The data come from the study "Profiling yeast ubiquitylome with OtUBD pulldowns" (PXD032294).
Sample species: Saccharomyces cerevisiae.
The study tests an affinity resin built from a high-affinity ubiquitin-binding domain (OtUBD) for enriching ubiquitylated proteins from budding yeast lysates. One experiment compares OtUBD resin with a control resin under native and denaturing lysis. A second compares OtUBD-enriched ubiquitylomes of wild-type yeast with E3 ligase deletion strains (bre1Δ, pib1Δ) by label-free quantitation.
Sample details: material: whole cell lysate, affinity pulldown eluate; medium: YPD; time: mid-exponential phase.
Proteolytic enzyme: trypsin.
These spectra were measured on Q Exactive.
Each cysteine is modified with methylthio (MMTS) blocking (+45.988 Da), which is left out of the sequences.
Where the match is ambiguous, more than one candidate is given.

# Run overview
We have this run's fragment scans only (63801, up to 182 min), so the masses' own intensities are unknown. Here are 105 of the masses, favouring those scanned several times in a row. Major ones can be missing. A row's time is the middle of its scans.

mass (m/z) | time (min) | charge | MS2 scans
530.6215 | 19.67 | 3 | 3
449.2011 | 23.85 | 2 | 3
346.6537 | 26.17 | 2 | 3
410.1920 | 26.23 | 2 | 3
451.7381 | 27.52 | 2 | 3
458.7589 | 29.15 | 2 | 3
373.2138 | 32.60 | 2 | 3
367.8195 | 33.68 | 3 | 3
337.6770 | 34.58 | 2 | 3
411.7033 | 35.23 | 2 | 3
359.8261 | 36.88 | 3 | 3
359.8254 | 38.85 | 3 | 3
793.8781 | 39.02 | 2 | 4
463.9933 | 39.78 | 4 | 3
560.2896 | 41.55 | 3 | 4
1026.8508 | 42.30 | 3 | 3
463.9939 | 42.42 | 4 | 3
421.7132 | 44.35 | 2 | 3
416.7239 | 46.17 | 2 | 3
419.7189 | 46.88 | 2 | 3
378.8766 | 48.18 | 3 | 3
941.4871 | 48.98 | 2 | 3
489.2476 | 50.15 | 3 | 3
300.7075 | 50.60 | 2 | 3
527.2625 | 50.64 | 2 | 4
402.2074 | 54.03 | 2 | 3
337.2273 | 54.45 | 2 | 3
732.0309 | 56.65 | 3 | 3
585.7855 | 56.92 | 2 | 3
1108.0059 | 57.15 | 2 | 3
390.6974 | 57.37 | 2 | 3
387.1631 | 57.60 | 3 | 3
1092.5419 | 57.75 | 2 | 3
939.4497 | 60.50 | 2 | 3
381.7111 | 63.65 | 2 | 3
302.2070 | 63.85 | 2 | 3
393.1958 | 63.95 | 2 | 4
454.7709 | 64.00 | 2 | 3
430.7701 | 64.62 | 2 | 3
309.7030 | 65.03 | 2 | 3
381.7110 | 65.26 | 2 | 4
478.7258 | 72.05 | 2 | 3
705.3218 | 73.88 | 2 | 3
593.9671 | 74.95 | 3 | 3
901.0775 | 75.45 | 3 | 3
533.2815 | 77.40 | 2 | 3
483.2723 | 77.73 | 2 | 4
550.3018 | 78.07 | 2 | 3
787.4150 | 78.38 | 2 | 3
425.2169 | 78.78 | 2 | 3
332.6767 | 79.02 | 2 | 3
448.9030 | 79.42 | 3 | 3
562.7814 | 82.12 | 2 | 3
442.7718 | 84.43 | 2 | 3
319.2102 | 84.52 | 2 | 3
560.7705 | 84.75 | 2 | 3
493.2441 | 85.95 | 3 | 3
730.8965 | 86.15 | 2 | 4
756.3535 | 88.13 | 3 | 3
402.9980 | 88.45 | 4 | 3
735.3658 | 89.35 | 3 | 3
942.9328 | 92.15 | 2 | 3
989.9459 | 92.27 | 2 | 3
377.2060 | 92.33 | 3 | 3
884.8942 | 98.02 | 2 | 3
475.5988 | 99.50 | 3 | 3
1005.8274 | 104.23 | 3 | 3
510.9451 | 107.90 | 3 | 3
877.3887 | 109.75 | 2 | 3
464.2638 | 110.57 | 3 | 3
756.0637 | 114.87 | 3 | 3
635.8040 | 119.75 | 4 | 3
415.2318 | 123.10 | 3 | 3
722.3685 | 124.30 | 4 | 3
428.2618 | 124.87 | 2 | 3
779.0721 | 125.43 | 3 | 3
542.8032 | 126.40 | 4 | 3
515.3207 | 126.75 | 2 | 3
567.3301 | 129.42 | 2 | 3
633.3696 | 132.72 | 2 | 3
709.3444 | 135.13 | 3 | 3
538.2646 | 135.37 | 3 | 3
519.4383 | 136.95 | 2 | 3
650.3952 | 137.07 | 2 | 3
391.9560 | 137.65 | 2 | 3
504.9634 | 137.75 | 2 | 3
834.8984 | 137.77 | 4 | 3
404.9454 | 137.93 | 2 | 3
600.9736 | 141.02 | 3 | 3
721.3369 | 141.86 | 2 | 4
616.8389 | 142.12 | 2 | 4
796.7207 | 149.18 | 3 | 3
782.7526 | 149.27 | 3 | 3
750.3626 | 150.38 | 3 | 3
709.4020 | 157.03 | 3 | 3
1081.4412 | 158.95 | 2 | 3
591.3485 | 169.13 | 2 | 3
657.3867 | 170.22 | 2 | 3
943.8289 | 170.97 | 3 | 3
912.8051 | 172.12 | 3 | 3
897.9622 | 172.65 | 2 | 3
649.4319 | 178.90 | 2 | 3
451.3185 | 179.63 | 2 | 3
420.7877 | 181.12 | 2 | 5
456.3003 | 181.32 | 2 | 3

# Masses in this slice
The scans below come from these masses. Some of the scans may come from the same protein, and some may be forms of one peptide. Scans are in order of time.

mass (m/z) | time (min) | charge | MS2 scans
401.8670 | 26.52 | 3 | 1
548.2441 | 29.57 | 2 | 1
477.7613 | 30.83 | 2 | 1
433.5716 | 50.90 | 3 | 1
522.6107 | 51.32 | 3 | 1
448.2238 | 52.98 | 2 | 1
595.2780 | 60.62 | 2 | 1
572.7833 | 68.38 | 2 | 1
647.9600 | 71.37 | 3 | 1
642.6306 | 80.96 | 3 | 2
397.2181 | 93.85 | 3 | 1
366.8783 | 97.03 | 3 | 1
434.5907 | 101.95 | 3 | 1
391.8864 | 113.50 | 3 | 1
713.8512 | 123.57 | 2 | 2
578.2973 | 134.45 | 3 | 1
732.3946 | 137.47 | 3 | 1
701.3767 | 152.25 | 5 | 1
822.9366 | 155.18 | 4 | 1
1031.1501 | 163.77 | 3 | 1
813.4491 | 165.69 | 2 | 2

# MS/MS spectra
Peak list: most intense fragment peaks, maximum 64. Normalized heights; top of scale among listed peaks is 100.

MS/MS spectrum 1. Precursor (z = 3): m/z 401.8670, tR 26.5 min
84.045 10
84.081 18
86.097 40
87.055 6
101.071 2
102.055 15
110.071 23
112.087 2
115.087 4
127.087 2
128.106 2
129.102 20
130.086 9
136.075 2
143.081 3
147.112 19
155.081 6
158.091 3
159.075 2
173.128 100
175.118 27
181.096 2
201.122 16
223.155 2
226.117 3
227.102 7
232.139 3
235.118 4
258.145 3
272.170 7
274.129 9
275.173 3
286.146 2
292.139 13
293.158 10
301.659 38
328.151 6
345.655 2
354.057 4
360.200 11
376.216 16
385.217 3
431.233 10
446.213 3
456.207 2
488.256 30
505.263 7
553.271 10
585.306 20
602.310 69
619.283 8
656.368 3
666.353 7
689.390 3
Labelled peaks: 175.118: y1 | 360.200: y3 | 431.233: y4 | 488.256: y5 | 585.306: y6 | 293.158: y6 2+ | 155.081: b2 | 292.139: b3 | 619.283: b6 | 158.091: y1-NH3 | 274.129: b3-H2O | 127.087: a2 | 226.117: internal-PGA | 328.151: internal-PTE | 84.045: imm. E-H2O | 87.055: imm. N | 102.055: imm. E | 110.071: imm. H | 112.087: imm. R-NH3
ID: GPHPTEPGANAR - almost certain

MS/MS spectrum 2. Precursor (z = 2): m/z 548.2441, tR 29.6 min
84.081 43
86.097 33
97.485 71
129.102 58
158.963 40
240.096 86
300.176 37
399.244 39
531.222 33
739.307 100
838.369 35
Labelled peaks: 739.307: y6 | 129.102: y1-H2O | 84.081: imm. K-NH3 | 86.097: imm. L/I
ID: DQLIENCSK - about even

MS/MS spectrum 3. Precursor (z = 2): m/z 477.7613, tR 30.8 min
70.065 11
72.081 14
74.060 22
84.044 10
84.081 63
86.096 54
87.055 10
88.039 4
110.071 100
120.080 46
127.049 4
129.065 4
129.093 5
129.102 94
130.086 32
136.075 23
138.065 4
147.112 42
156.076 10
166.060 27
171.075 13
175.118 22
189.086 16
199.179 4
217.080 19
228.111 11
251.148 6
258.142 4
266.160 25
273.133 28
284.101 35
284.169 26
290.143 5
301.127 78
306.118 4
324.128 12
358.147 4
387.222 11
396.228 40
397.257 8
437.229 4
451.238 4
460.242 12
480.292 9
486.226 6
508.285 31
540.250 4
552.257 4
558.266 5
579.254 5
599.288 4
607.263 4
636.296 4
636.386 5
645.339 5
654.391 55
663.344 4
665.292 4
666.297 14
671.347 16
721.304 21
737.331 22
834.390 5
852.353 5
Labelled peaks: 147.112: y1 | 284.169: y2 | 397.257: y3 | 654.391: y6 | 396.228: y7 2+ | 301.127: b2 | 358.147: b3 | 558.266: b5 | 671.347: b6 | 129.102: y1-H2O | 130.086: y1-NH3 | 266.160: y2-H2O | 636.386: y6-H2O | 387.222: y7-H2O 2+ | 540.250: b5-H2O | 273.133: a2 | 251.148: internal-LH | 258.142: internal-GSI | 84.081: imm. K-NH3 | 86.096: imm. L/I | 110.071: imm. H | 136.075: imm. Y
ID: YHGSILHK - almost certain

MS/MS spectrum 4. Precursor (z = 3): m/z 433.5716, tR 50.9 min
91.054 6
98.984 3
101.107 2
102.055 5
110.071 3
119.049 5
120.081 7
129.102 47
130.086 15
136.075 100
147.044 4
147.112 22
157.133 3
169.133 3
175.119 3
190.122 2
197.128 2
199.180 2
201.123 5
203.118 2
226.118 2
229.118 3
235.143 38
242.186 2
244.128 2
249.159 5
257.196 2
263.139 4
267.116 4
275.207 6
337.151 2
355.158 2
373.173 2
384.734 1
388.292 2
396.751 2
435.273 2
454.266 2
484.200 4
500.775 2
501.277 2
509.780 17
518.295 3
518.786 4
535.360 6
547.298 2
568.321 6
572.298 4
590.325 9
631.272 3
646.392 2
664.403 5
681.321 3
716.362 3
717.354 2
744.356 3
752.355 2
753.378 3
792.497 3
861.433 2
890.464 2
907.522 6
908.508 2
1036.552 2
Labelled peaks: 147.112: y1 | 275.207: y2 | 388.292: y3 | 535.360: y4 | 664.403: y5 | 792.497: y6 | 396.751: y6 2+ | 907.522: y7 | 454.266: y7 2+ | 518.786: y8 2+ | 568.321: y9 2+ | 263.139: b2 | 129.102: y1-H2O | 130.086: y1-NH3 | 257.196: y2-H2O | 646.392: y5-H2O | 509.780: y8-H2O 2+ | 235.143: a2 | 201.123: internal-VE-CO | 229.118: internal-VE | 242.186: internal-LK | 244.128: internal-DK | 355.158: internal-EDK-H2O | 373.173: internal-EDK | 518.295: internal-KEFL | 101.107: imm. K | 102.055: imm. E | 120.081: imm. F | 136.075: imm. Y
ID: YVEDKEFLKK - almost certain

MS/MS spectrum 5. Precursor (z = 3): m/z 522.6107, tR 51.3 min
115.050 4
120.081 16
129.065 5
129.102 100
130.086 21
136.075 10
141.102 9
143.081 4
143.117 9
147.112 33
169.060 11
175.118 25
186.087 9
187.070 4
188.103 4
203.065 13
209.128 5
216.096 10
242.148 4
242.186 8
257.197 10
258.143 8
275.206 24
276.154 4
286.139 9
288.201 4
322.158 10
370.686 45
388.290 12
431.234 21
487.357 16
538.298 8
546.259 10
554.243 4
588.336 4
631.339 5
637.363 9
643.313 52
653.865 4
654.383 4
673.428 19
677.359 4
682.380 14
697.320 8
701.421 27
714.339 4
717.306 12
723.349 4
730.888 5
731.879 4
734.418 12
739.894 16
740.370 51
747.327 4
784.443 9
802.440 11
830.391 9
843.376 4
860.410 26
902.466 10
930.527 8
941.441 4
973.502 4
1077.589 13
Labelled peaks: 147.112: y1 | 275.206: y2 | 388.290: y3 | 487.357: y4 | 930.527: y8 | 1077.589: y9 | 653.865: y11 2+ | 682.380: y12 2+ | 739.894: y13 2+ | 203.065: b2 | 129.102: y1-H2O | 130.086: y1-NH3 | 257.197: y2-H2O | 730.888: y13-H2O 2+ | 747.327: b7-H2O | 286.139: internal-GEV | 120.081: imm. F
ID: SN[Deamidated]GTKFEQGEVIKK - almost certain

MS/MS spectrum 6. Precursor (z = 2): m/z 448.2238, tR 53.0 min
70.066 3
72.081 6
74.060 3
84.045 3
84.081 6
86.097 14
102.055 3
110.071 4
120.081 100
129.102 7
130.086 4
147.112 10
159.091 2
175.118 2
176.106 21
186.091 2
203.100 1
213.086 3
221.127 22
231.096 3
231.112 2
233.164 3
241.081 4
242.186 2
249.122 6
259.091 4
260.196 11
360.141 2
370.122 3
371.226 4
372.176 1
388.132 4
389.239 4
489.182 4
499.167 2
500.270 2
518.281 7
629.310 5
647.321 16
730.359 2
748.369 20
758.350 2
Labelled peaks: 147.112: y1 | 260.196: y2 | 389.239: y3 | 518.281: y4 | 647.321: y5 | 748.369: y6 | 249.122: b2 | 129.102: y1-H2O | 130.086: y1-NH3 | 242.186: y2-H2O | 371.226: y3-H2O | 500.270: y4-H2O | 629.310: y5-H2O | 730.359: y6-H2O | 231.112: b2-H2O | 221.127: a2 | 203.100: internal-TE-CO | 213.086: internal-TE-H2O | 231.096: internal-TE | 241.081: internal-EE-H2O | 259.091: internal-EE | 360.141: internal-TEE | 370.122: internal-EEE-H2O | 372.176: internal-EEI | 388.132: internal-EEE | 489.182: internal-TEEE | 74.060: imm. T | 84.045: imm. E-H2O | 84.081: imm. K-NH3 | 86.097: imm. L/I | 102.055: imm. E | 120.081: imm. F
ID: FTEEEIK - about even / FTEEELK - less likely
Mass alone cannot separate the I and L versions.

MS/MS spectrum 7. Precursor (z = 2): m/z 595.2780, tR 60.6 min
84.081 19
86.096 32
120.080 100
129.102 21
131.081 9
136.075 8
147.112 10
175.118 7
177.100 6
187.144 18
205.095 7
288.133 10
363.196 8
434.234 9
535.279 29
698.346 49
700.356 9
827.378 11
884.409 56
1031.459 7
Labelled peaks: 175.118: y1 | 363.196: y3 | 434.234: y4 | 535.279: y5 | 698.346: y6 | 827.378: y7 | 884.409: y8 | 1031.459: y9 | 288.133: b3-H2O | 131.081: a2 | 177.100: internal-FG-CO | 205.095: internal-FG | 120.080: imm. F | 136.075: imm. Y
ID: GTFGEYTASTR - almost certain

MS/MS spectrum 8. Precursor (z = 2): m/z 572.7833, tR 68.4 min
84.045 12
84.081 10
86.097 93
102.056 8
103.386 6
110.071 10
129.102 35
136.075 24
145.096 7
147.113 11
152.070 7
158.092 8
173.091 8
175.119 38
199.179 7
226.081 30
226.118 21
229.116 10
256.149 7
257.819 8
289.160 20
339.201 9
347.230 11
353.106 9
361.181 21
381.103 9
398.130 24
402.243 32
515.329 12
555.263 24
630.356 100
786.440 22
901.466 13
Labelled peaks: 175.119: y1 | 289.160: y2 | 402.243: y3 | 515.329: y4 | 630.356: y5 | 786.440: y7 | 901.466: y8 | 158.092: y1-NH3 | 226.081: b2-H2O | 398.130: b4-H2O | 102.056: a1 | 229.116: internal-DI | 84.045: imm. E-H2O | 86.097: imm. L/I
ID: ENDGVDIINR - almost certain

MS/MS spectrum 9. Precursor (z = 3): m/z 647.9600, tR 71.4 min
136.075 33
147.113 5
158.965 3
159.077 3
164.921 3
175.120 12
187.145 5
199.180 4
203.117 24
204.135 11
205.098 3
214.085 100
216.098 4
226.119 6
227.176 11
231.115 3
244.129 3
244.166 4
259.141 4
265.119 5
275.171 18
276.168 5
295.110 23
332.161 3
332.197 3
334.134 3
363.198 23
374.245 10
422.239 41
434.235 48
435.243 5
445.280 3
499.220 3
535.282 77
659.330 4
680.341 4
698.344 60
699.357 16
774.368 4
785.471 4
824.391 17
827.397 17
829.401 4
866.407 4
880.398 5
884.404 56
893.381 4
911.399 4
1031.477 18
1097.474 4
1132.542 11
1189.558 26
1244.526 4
Against scan 7, the neutral mass is about 752.32 Da heavier. Shared peaks include scan 7's y1, y3, y4, y5, y6, y7, y8 and y9.
Labelled peaks: 175.120: y1 | 276.168: y2 | 363.198: y3 | 434.235: y4 | 535.282: y5 | 698.344: y6 | 827.397: y7 | 884.404: y8 | 1031.477: y9 | 1132.542: y10 | 1189.558: y11 | 659.330: y12 2+ | 824.391: y15 2+ | 295.110: b2 | 911.399: b8 | 1244.526: b11 | 259.141: y2-NH3 | 680.341: y6-H2O | 866.407: y8-H2O | 231.115: b2-CH4SO | 332.161: b3-CH4SO | 893.381: b8-H2O | 1097.474: b10-H2O | 159.077: internal-GT | 205.098: internal-FG | 216.098: internal-TN | 244.129: internal-DK | 265.119: internal-YT | 136.075: imm. Y
ID: FM[Oxidation]TNDKGTFGEYTASTR - almost certain

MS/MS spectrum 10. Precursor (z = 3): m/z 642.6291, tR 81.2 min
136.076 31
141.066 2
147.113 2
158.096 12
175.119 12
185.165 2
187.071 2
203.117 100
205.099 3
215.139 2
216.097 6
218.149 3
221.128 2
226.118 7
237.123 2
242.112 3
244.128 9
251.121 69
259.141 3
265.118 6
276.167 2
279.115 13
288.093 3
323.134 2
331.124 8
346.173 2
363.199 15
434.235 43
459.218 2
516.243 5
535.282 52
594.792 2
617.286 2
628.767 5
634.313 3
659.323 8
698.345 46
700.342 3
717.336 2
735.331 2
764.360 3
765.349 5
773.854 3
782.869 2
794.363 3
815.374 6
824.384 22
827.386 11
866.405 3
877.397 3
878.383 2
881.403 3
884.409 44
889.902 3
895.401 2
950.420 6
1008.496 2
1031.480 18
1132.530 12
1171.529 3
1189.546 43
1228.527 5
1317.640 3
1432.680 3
Relative to scan 9, the neutral mass is about 15.99 Da lighter. Recurring here: scan 9's y6, y7, y8, y9, y10, y11, y12 2+ and y15 2+. Moved by the same mass: scan 9's b2 to 279.115, b8 to 895.401, b11 to 1228.527.
Labelled peaks: 175.119: y1 | 276.167: y2 | 363.199: y3 | 434.235: y4 | 535.282: y5 | 698.345: y6 | 827.386: y7 | 884.409: y8 | 1031.480: y9 | 516.243: y9 2+ | 1132.530: y10 | 1189.546: y11 | 1317.640: y12 | 659.323: y12 2+ | 1432.680: y13 | 773.854: y14 2+ | 824.384: y15 2+ | 889.902: y16 2+ | 279.115: b2 | 895.401: b8 | 1228.527: b11 | 259.141: y2-NH3 | 346.173: y3-NH3 | 866.405: y8-H2O | 1171.529: y11-H2O | 765.349: y14-NH3 2+ | 815.374: y15-H2O 2+ | 251.121: a2 | 187.071: internal-GE | 205.099: internal-FG | 216.097: internal-TN | 237.123: internal-YT-CO | 244.128: internal-DK | 265.118: internal-YT | 331.124: internal-TND | 459.218: internal-TNDK | 136.076: imm. Y
ID: FMTNDKGTFGEYTASTR - almost certain

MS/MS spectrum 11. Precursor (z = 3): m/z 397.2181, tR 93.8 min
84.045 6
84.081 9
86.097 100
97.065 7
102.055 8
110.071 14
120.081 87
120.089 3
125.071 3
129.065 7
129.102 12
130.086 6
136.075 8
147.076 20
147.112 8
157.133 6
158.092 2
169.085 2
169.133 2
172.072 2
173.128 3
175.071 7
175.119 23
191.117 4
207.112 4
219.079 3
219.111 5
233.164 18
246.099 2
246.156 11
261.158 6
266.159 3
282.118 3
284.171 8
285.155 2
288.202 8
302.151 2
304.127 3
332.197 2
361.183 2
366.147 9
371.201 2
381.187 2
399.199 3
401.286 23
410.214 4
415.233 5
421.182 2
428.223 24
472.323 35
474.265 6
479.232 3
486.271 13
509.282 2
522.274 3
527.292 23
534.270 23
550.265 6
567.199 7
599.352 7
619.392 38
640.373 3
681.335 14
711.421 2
Labelled peaks: 147.112: y1 | 284.171: y2 | 371.201: y3 | 428.223: y4 | 527.292: y5 | 640.373: y6 | 711.421: y7 | 219.079: b2 | 366.147: b3 | 479.232: b4 | 550.265: b5 | 522.274: b10 2+ | 129.102: y1-H2O | 130.086: y1-NH3 | 266.159: y2-H2O | 410.214: y4-H2O | 509.282: y5-H2O | 302.151: b3-CH4SO | 415.233: b4-CH4SO | 486.271: b5-CH4SO | 599.352: b6-CH4SO | 191.117: internal-AF-CO | 219.111: internal-AF | 233.164: internal-FL-CO | 261.158: internal-FL | 282.118: internal-GSH | 332.197: internal-AFL | 381.187: internal-VGSH | 84.081: imm. K-NH3 | 86.097: imm. L/I | 110.071: imm. H | 120.081: imm. F
ID: M[Oxidation]AFLAIVGSHK - almost certain

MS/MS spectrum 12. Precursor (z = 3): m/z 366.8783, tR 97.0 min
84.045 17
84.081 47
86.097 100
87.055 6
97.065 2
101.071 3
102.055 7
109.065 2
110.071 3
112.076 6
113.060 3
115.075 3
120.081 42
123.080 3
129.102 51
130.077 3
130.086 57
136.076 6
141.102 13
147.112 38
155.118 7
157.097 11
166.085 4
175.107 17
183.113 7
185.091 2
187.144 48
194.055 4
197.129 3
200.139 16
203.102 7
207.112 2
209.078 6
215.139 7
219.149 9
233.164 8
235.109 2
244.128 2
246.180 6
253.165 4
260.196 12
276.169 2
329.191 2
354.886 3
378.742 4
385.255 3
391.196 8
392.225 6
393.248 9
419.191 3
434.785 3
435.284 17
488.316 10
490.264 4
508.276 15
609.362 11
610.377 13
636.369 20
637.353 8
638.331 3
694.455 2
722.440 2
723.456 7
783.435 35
Labelled peaks: 147.112: y1 | 246.180: y2 | 393.248: y3 | 197.129: y3 2+ | 508.276: y4 | 636.369: y5 | 783.435: y6 | 392.225: y6 2+ | 203.102: b2 | 129.102: y1-H2O | 130.086: y1-NH3 | 490.264: y4-H2O | 185.091: b2-H2O | 175.107: a2 | 187.144: internal-TI-CO | 215.139: internal-TI | 244.128: internal-KD | 276.169: internal-FK | 391.196: internal-FKD | 84.081: imm. K-NH3 | 86.097: imm. L/I | 120.081: imm. F
ID: TTIFKDFVK - almost certain

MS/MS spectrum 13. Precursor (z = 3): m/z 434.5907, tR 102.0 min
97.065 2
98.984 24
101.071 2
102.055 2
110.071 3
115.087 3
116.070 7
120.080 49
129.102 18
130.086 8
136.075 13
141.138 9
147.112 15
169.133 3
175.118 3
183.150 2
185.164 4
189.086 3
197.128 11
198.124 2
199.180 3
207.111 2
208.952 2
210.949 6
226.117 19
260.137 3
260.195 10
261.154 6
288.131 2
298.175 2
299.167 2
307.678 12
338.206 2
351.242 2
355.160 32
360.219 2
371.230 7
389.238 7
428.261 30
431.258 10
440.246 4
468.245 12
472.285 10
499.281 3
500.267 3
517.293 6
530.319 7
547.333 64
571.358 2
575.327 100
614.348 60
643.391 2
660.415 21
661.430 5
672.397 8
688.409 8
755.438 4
Labelled peaks: 147.112: y1 | 260.195: y2 | 389.238: y3 | 517.293: y4 | 614.348: y5 | 307.678: y5 2+ | 428.261: b4 | 575.327: b5 | 688.409: b6 | 129.102: y1-H2O | 130.086: y1-NH3 | 371.230: y3-H2O | 499.281: y4-H2O | 500.267: y4-NH3 | 299.167: y5-NH3 2+ | 547.333: a5 | 660.415: a6 | 198.124: internal-PQ-CO | 226.117: internal-PQ | 355.160: internal-PQE | 468.245: internal-LPQE | 101.071: imm. Q | 102.055: imm. E | 120.080: imm. F
ID: RLTGFLPQEIK - almost certain

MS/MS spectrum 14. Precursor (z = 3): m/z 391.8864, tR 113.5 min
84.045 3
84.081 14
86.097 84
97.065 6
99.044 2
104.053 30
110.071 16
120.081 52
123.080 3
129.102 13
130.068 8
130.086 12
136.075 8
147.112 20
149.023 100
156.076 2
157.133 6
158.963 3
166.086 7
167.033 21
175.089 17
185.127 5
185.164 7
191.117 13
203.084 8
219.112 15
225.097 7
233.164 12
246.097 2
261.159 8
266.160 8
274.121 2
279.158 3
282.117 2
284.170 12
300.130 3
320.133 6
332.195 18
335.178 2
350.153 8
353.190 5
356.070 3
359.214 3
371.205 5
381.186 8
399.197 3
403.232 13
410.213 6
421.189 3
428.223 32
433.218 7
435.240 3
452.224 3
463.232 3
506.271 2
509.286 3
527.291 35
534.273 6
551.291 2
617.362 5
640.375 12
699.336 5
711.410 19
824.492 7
Relative to scan 11, this peptide measures about 16.00 Da lighter. Recurring here: scan 11's y1, y2, y3, y4, y5, y6 and y7. Moved by the same mass: scan 11's b2 to 203.084, b3 to 350.153, b4 to 463.232, b5 to 534.273.
Labelled peaks: 147.112: y1 | 284.170: y2 | 371.205: y3 | 428.223: y4 | 527.291: y5 | 640.375: y6 | 711.410: y7 | 824.492: y8 | 203.084: b2 | 350.153: b3 | 463.232: b4 | 534.273: b5 | 129.102: y1-H2O | 130.086: y1-NH3 | 266.160: y2-H2O | 353.190: y3-H2O | 410.213: y4-H2O | 509.286: y5-H2O | 175.089: a2 | 435.240: a4 | 157.133: internal-LA-CO | 185.127: internal-LA | 191.117: internal-AF-CO | 219.112: internal-AF | 225.097: internal-SH | 233.164: internal-FL-CO | 261.159: internal-FL | 282.117: internal-GSH | 332.195: internal-AFL | 381.186: internal-VGSH | 403.232: internal-AFLA | 84.081: imm. K-NH3 | 86.097: imm. L/I | 104.053: imm. M | 110.071: imm. H | 120.081: imm. F
ID: MAFLAIVGSHK - almost certain

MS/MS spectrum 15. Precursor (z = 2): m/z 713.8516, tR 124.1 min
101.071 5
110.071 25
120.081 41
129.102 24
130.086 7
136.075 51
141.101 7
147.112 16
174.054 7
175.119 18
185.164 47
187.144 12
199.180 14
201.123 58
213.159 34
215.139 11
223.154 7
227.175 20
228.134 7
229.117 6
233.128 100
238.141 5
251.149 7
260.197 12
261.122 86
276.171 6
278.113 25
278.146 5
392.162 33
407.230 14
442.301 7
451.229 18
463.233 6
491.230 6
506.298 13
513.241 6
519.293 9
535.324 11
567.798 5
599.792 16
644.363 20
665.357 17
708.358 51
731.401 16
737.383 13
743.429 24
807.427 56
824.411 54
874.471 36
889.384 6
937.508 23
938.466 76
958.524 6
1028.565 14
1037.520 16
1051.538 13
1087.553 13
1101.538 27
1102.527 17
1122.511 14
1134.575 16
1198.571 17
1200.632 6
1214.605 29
Labelled peaks: 147.112: y1 | 260.197: y2 | 407.230: y3 | 506.298: y4 | 708.358: y6 | 807.427: y7 | 938.466: y8 | 1101.538: y9 | 1198.571: y10 | 599.792: y10 2+ | 229.117: b2 | 129.102: y1-H2O | 130.086: y1-NH3 | 442.301: y4-CH4SO | 644.363: y6-CH4SO | 743.429: y7-CH4SO | 874.471: y8-CH4SO | 1134.575: y10-CH4SO | 567.798: y10-CH4SO 2+ | 201.123: a2 | 392.162: internal-PYM | 491.230: internal-PYMV | 136.075: imm. Y
ID: DIPYMVSDVM[Oxidation]LK - almost certain

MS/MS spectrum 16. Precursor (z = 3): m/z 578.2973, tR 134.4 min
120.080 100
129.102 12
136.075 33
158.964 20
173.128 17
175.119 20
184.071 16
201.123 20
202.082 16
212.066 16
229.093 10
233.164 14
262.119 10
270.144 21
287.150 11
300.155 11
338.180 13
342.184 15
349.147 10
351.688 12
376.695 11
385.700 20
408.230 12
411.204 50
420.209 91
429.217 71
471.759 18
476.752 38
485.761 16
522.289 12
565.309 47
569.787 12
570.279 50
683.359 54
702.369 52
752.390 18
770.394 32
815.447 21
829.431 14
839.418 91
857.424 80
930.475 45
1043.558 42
Labelled peaks: 175.119: y1 | 338.180: y2 | 565.309: y4 | 702.369: y5 | 351.688: y5 2+ | 815.447: y6 | 408.230: y6 2+ | 930.475: y7 | 1043.558: y8 | 522.289: y8 2+ | 229.093: b2 | 212.066: b2-NH3 | 120.080: imm. F | 136.075: imm. Y
ID: NNSNFILDLHNIYR - almost certain

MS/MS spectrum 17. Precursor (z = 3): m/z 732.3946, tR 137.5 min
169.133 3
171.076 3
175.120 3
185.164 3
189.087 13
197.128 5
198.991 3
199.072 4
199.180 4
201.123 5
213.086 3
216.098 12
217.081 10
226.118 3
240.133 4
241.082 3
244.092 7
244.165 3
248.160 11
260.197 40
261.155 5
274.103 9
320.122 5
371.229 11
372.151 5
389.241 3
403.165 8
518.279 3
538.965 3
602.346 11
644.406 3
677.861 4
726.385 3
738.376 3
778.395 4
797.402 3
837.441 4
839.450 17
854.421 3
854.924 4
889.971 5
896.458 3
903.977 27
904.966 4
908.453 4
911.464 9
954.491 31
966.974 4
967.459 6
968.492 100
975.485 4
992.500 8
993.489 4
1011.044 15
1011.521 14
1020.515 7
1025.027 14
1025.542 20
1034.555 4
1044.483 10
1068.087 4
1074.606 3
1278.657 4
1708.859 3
Labelled peaks: 260.197: y2 | 389.241: y3 | 518.279: y4 | 992.500: y8 | 241.082: b2 | 738.376: b6 | 837.441: b7 | 602.346: b10 2+ | 839.450: b14 2+ | 903.977: b15 2+ | 968.492: b16 2+ | 1025.027: b17 2+ | 371.229: y3-H2O | 213.086: a2 | 726.385: p-H2O 3+ | 169.133: internal-VP-CO | 197.128: internal-VP
ID: [Gln->pyro-Glu]-QEIIDRVPLRPFTEEEIK - highly likely

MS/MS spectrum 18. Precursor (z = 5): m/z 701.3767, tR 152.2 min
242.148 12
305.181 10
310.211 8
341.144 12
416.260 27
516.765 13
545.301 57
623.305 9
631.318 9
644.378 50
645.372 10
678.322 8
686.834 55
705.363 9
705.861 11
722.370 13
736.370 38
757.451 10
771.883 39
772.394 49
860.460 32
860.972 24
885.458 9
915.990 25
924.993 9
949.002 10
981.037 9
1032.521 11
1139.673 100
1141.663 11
Labelled peaks: 416.260: y3 | 545.301: y4 | 644.378: y5 | 757.451: y6 | 1139.673: y10 | 860.460: y15 2+ | 981.037: y17 2+ | 885.458: b7 | 1032.521: b8 | 516.765: b8 2+ | 686.834: b11 2+ | 736.370: b12 2+ | 771.883: b13 2+ | 949.002: b16 2+ | 915.990: y16-NH3 2+ | 678.322: b11-NH3 2+ | 242.148: internal-IQ | 341.144: internal-PDQ
ID: SKRPWTEFPDQVAIQLNDTHPTLAIVELQR - highly likely

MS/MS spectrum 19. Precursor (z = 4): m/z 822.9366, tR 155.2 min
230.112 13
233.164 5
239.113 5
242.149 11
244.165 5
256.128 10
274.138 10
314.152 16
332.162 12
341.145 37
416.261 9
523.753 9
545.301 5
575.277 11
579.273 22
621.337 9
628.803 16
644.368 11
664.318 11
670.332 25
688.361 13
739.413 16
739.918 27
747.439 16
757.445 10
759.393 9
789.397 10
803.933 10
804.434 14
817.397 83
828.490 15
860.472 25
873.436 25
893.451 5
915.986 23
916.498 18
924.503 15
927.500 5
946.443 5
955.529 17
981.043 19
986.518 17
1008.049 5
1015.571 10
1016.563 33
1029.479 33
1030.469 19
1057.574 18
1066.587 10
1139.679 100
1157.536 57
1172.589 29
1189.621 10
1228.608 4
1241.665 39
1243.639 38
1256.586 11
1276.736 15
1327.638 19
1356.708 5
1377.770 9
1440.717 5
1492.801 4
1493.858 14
Labelled peaks: 416.261: y3 | 545.301: y4 | 644.368: y5 | 757.445: y6 | 828.490: y7 | 1139.679: y10 | 1276.736: y11 | 1377.770: y12 | 1492.801: y13 | 803.933: y14 2+ | 860.472: y15 2+ | 924.503: y16 2+ | 981.043: y17 2+ | 1016.563: y18 2+ | 916.498: y24 3+ | 759.393: y26 4+ | 670.332: b5 | 817.397: b6 | 1029.479: b8 | 1157.536: b9 | 579.273: b9 2+ | 1256.586: b10 | 628.803: b10 2+ | 1327.638: b11 | 664.318: b11 2+ | 1440.717: b12 | 915.986: y16-NH3 2+ | 1008.049: y18-NH3 2+ | 1057.574: y19-NH3 2+ | 1228.608: a10 | 239.113: internal-TH | 242.149: internal-IQ | 341.145: internal-PDQ | 804.434: y14 2+ isotope
ID: RPWTEFPDQVAIQLNDTHPTLAIVELQR at M+1 - almost certain

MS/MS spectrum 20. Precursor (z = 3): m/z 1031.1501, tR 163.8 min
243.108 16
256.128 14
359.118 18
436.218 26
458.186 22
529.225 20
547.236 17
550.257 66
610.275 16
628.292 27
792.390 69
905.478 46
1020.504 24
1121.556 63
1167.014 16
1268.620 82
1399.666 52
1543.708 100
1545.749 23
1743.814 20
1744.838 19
Labelled peaks: 436.218: y4 | 550.257: y5 | 792.390: y6 | 905.478: y7 | 1020.504: y8 | 1121.556: y9 | 1268.620: y10 | 1399.666: y11 | 1543.708: y13 | 1743.814: y15 | 1167.014: y20 2+ | 547.236: b6 | 529.225: b6-H2O | 628.292: b7-H2O | 243.108: internal-NQ
ID: AVSDSSVINQMTDSLGSMFTDIK[GG]NSSSR - about even

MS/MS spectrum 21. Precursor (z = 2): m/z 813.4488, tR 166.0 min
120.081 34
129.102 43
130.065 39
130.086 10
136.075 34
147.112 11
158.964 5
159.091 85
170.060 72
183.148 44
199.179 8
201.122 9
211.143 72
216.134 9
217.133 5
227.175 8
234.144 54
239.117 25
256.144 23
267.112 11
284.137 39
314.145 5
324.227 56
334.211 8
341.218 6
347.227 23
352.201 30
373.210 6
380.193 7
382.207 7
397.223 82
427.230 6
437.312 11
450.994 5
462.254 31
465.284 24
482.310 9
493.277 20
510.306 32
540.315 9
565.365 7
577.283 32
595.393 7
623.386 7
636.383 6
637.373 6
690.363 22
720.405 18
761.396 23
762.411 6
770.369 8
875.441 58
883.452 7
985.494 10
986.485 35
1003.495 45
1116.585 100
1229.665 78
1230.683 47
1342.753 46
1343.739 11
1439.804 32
Labelled peaks: 147.112: y1 | 234.144: y2 | 347.227: y3 | 462.254: y4 | 577.283: y5 | 690.363: y6 | 761.396: y7 | 875.441: y8 | 1003.495: y9 | 1116.585: y10 | 1229.665: y11 | 1342.753: y12 | 1439.804: y13 | 720.405: y13 2+ | 284.137: b2 | 397.223: b3 | 510.306: b4 | 623.386: b5 | 129.102: y1-H2O | 130.086: y1-NH3 | 216.134: y2-H2O | 985.494: y9-H2O | 986.485: y9-NH3 | 256.144: a2 | 482.310: a4 | 595.393: a5 | 183.148: internal-PI-CO | 199.179: internal-II-CO | 201.122: internal-LS | 211.143: internal-PI | 227.175: internal-II | 314.145: internal-QNA | 324.227: internal-PII | 427.230: internal-IQNA | 437.312: internal-PIII | 565.365: internal-PIIIQ | 159.091: imm. W
ID: WPIIIQNAIDDLSK - almost certain

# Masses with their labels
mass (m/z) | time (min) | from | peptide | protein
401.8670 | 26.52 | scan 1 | GPHPTEPGANAR | HMG2
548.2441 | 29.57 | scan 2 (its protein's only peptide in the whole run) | DQLIENCSK (only a guess) | PUT1, if the peptide is right (rests on one peptide)
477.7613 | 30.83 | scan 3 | YHGSILHK | YMR027W
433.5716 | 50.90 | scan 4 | YVEDKEFLKK | GPH1
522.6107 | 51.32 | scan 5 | SN[Deamidated]GTKFEQGEVIKK | YMR027W
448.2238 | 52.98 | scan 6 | FTEEEIK (I or L uncertain) | YMR027W (or a close relative)
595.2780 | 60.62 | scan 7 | GTFGEYTASTR | YMR027W
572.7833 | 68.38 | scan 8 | ENDGVDIINR | GPH1
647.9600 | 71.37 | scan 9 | FM[Oxidation]TNDKGTFGEYTASTR | a variant or close relative of YMR027W
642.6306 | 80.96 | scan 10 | FMTNDKGTFGEYTASTR | a variant or close relative of YMR027W
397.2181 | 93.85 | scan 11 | M[Oxidation]AFLAIVGSHK | GPH1
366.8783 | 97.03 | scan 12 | TTIFKDFVK | GPH1
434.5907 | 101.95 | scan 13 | RLTGFLPQEIK | GPH1
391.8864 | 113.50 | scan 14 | MAFLAIVGSHK | GPH1
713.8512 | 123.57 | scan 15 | DIPYMVSDVM[Oxidation]LK | YMR027W
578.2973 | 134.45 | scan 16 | NNSNFILDLHNIYR | HMG2
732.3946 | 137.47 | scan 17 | [Gln->pyro-Glu]-QEIIDRVPLRPFTEEEIK | YMR027W
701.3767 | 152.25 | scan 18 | SKRPWTEFPDQVAIQLNDTHPTLAIVELQR | GPH1
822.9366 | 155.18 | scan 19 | RPWTEFPDQVAIQLNDTHPTLAIVELQR at M+1 | GPH1
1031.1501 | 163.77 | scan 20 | AVSDSSVINQMTDSLGSMFTDIK[GG]NSSSR (only a guess) | SFT1, if the peptide is right
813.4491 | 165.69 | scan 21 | WPIIIQNAIDDLSK | YMR027W

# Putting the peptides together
- Scans 1 and 16: 2 peptides of 3-hydroxy-3-methylglutaryl-coenzyme A reductase 2 (HMG2, P12684). These scans cover residues 158-171 and 975-986 of its 1045 residues.
- Scans 3, 5, 6, 7, 9, 10, 15, 17 and 21: 8 peptides of Damage-control phosphatase YMR027W (YMR027W, Q04371) or of its close relatives.
- Scans 4, 8, 11, 12, 13, 14, 18 and 19: 7 peptides of Glycogen phosphorylase (GPH1, P06738). These scans cover residues 29-39, 373-402, 493-503, 517-525, 580-589 and 608-617 of its 902 residues.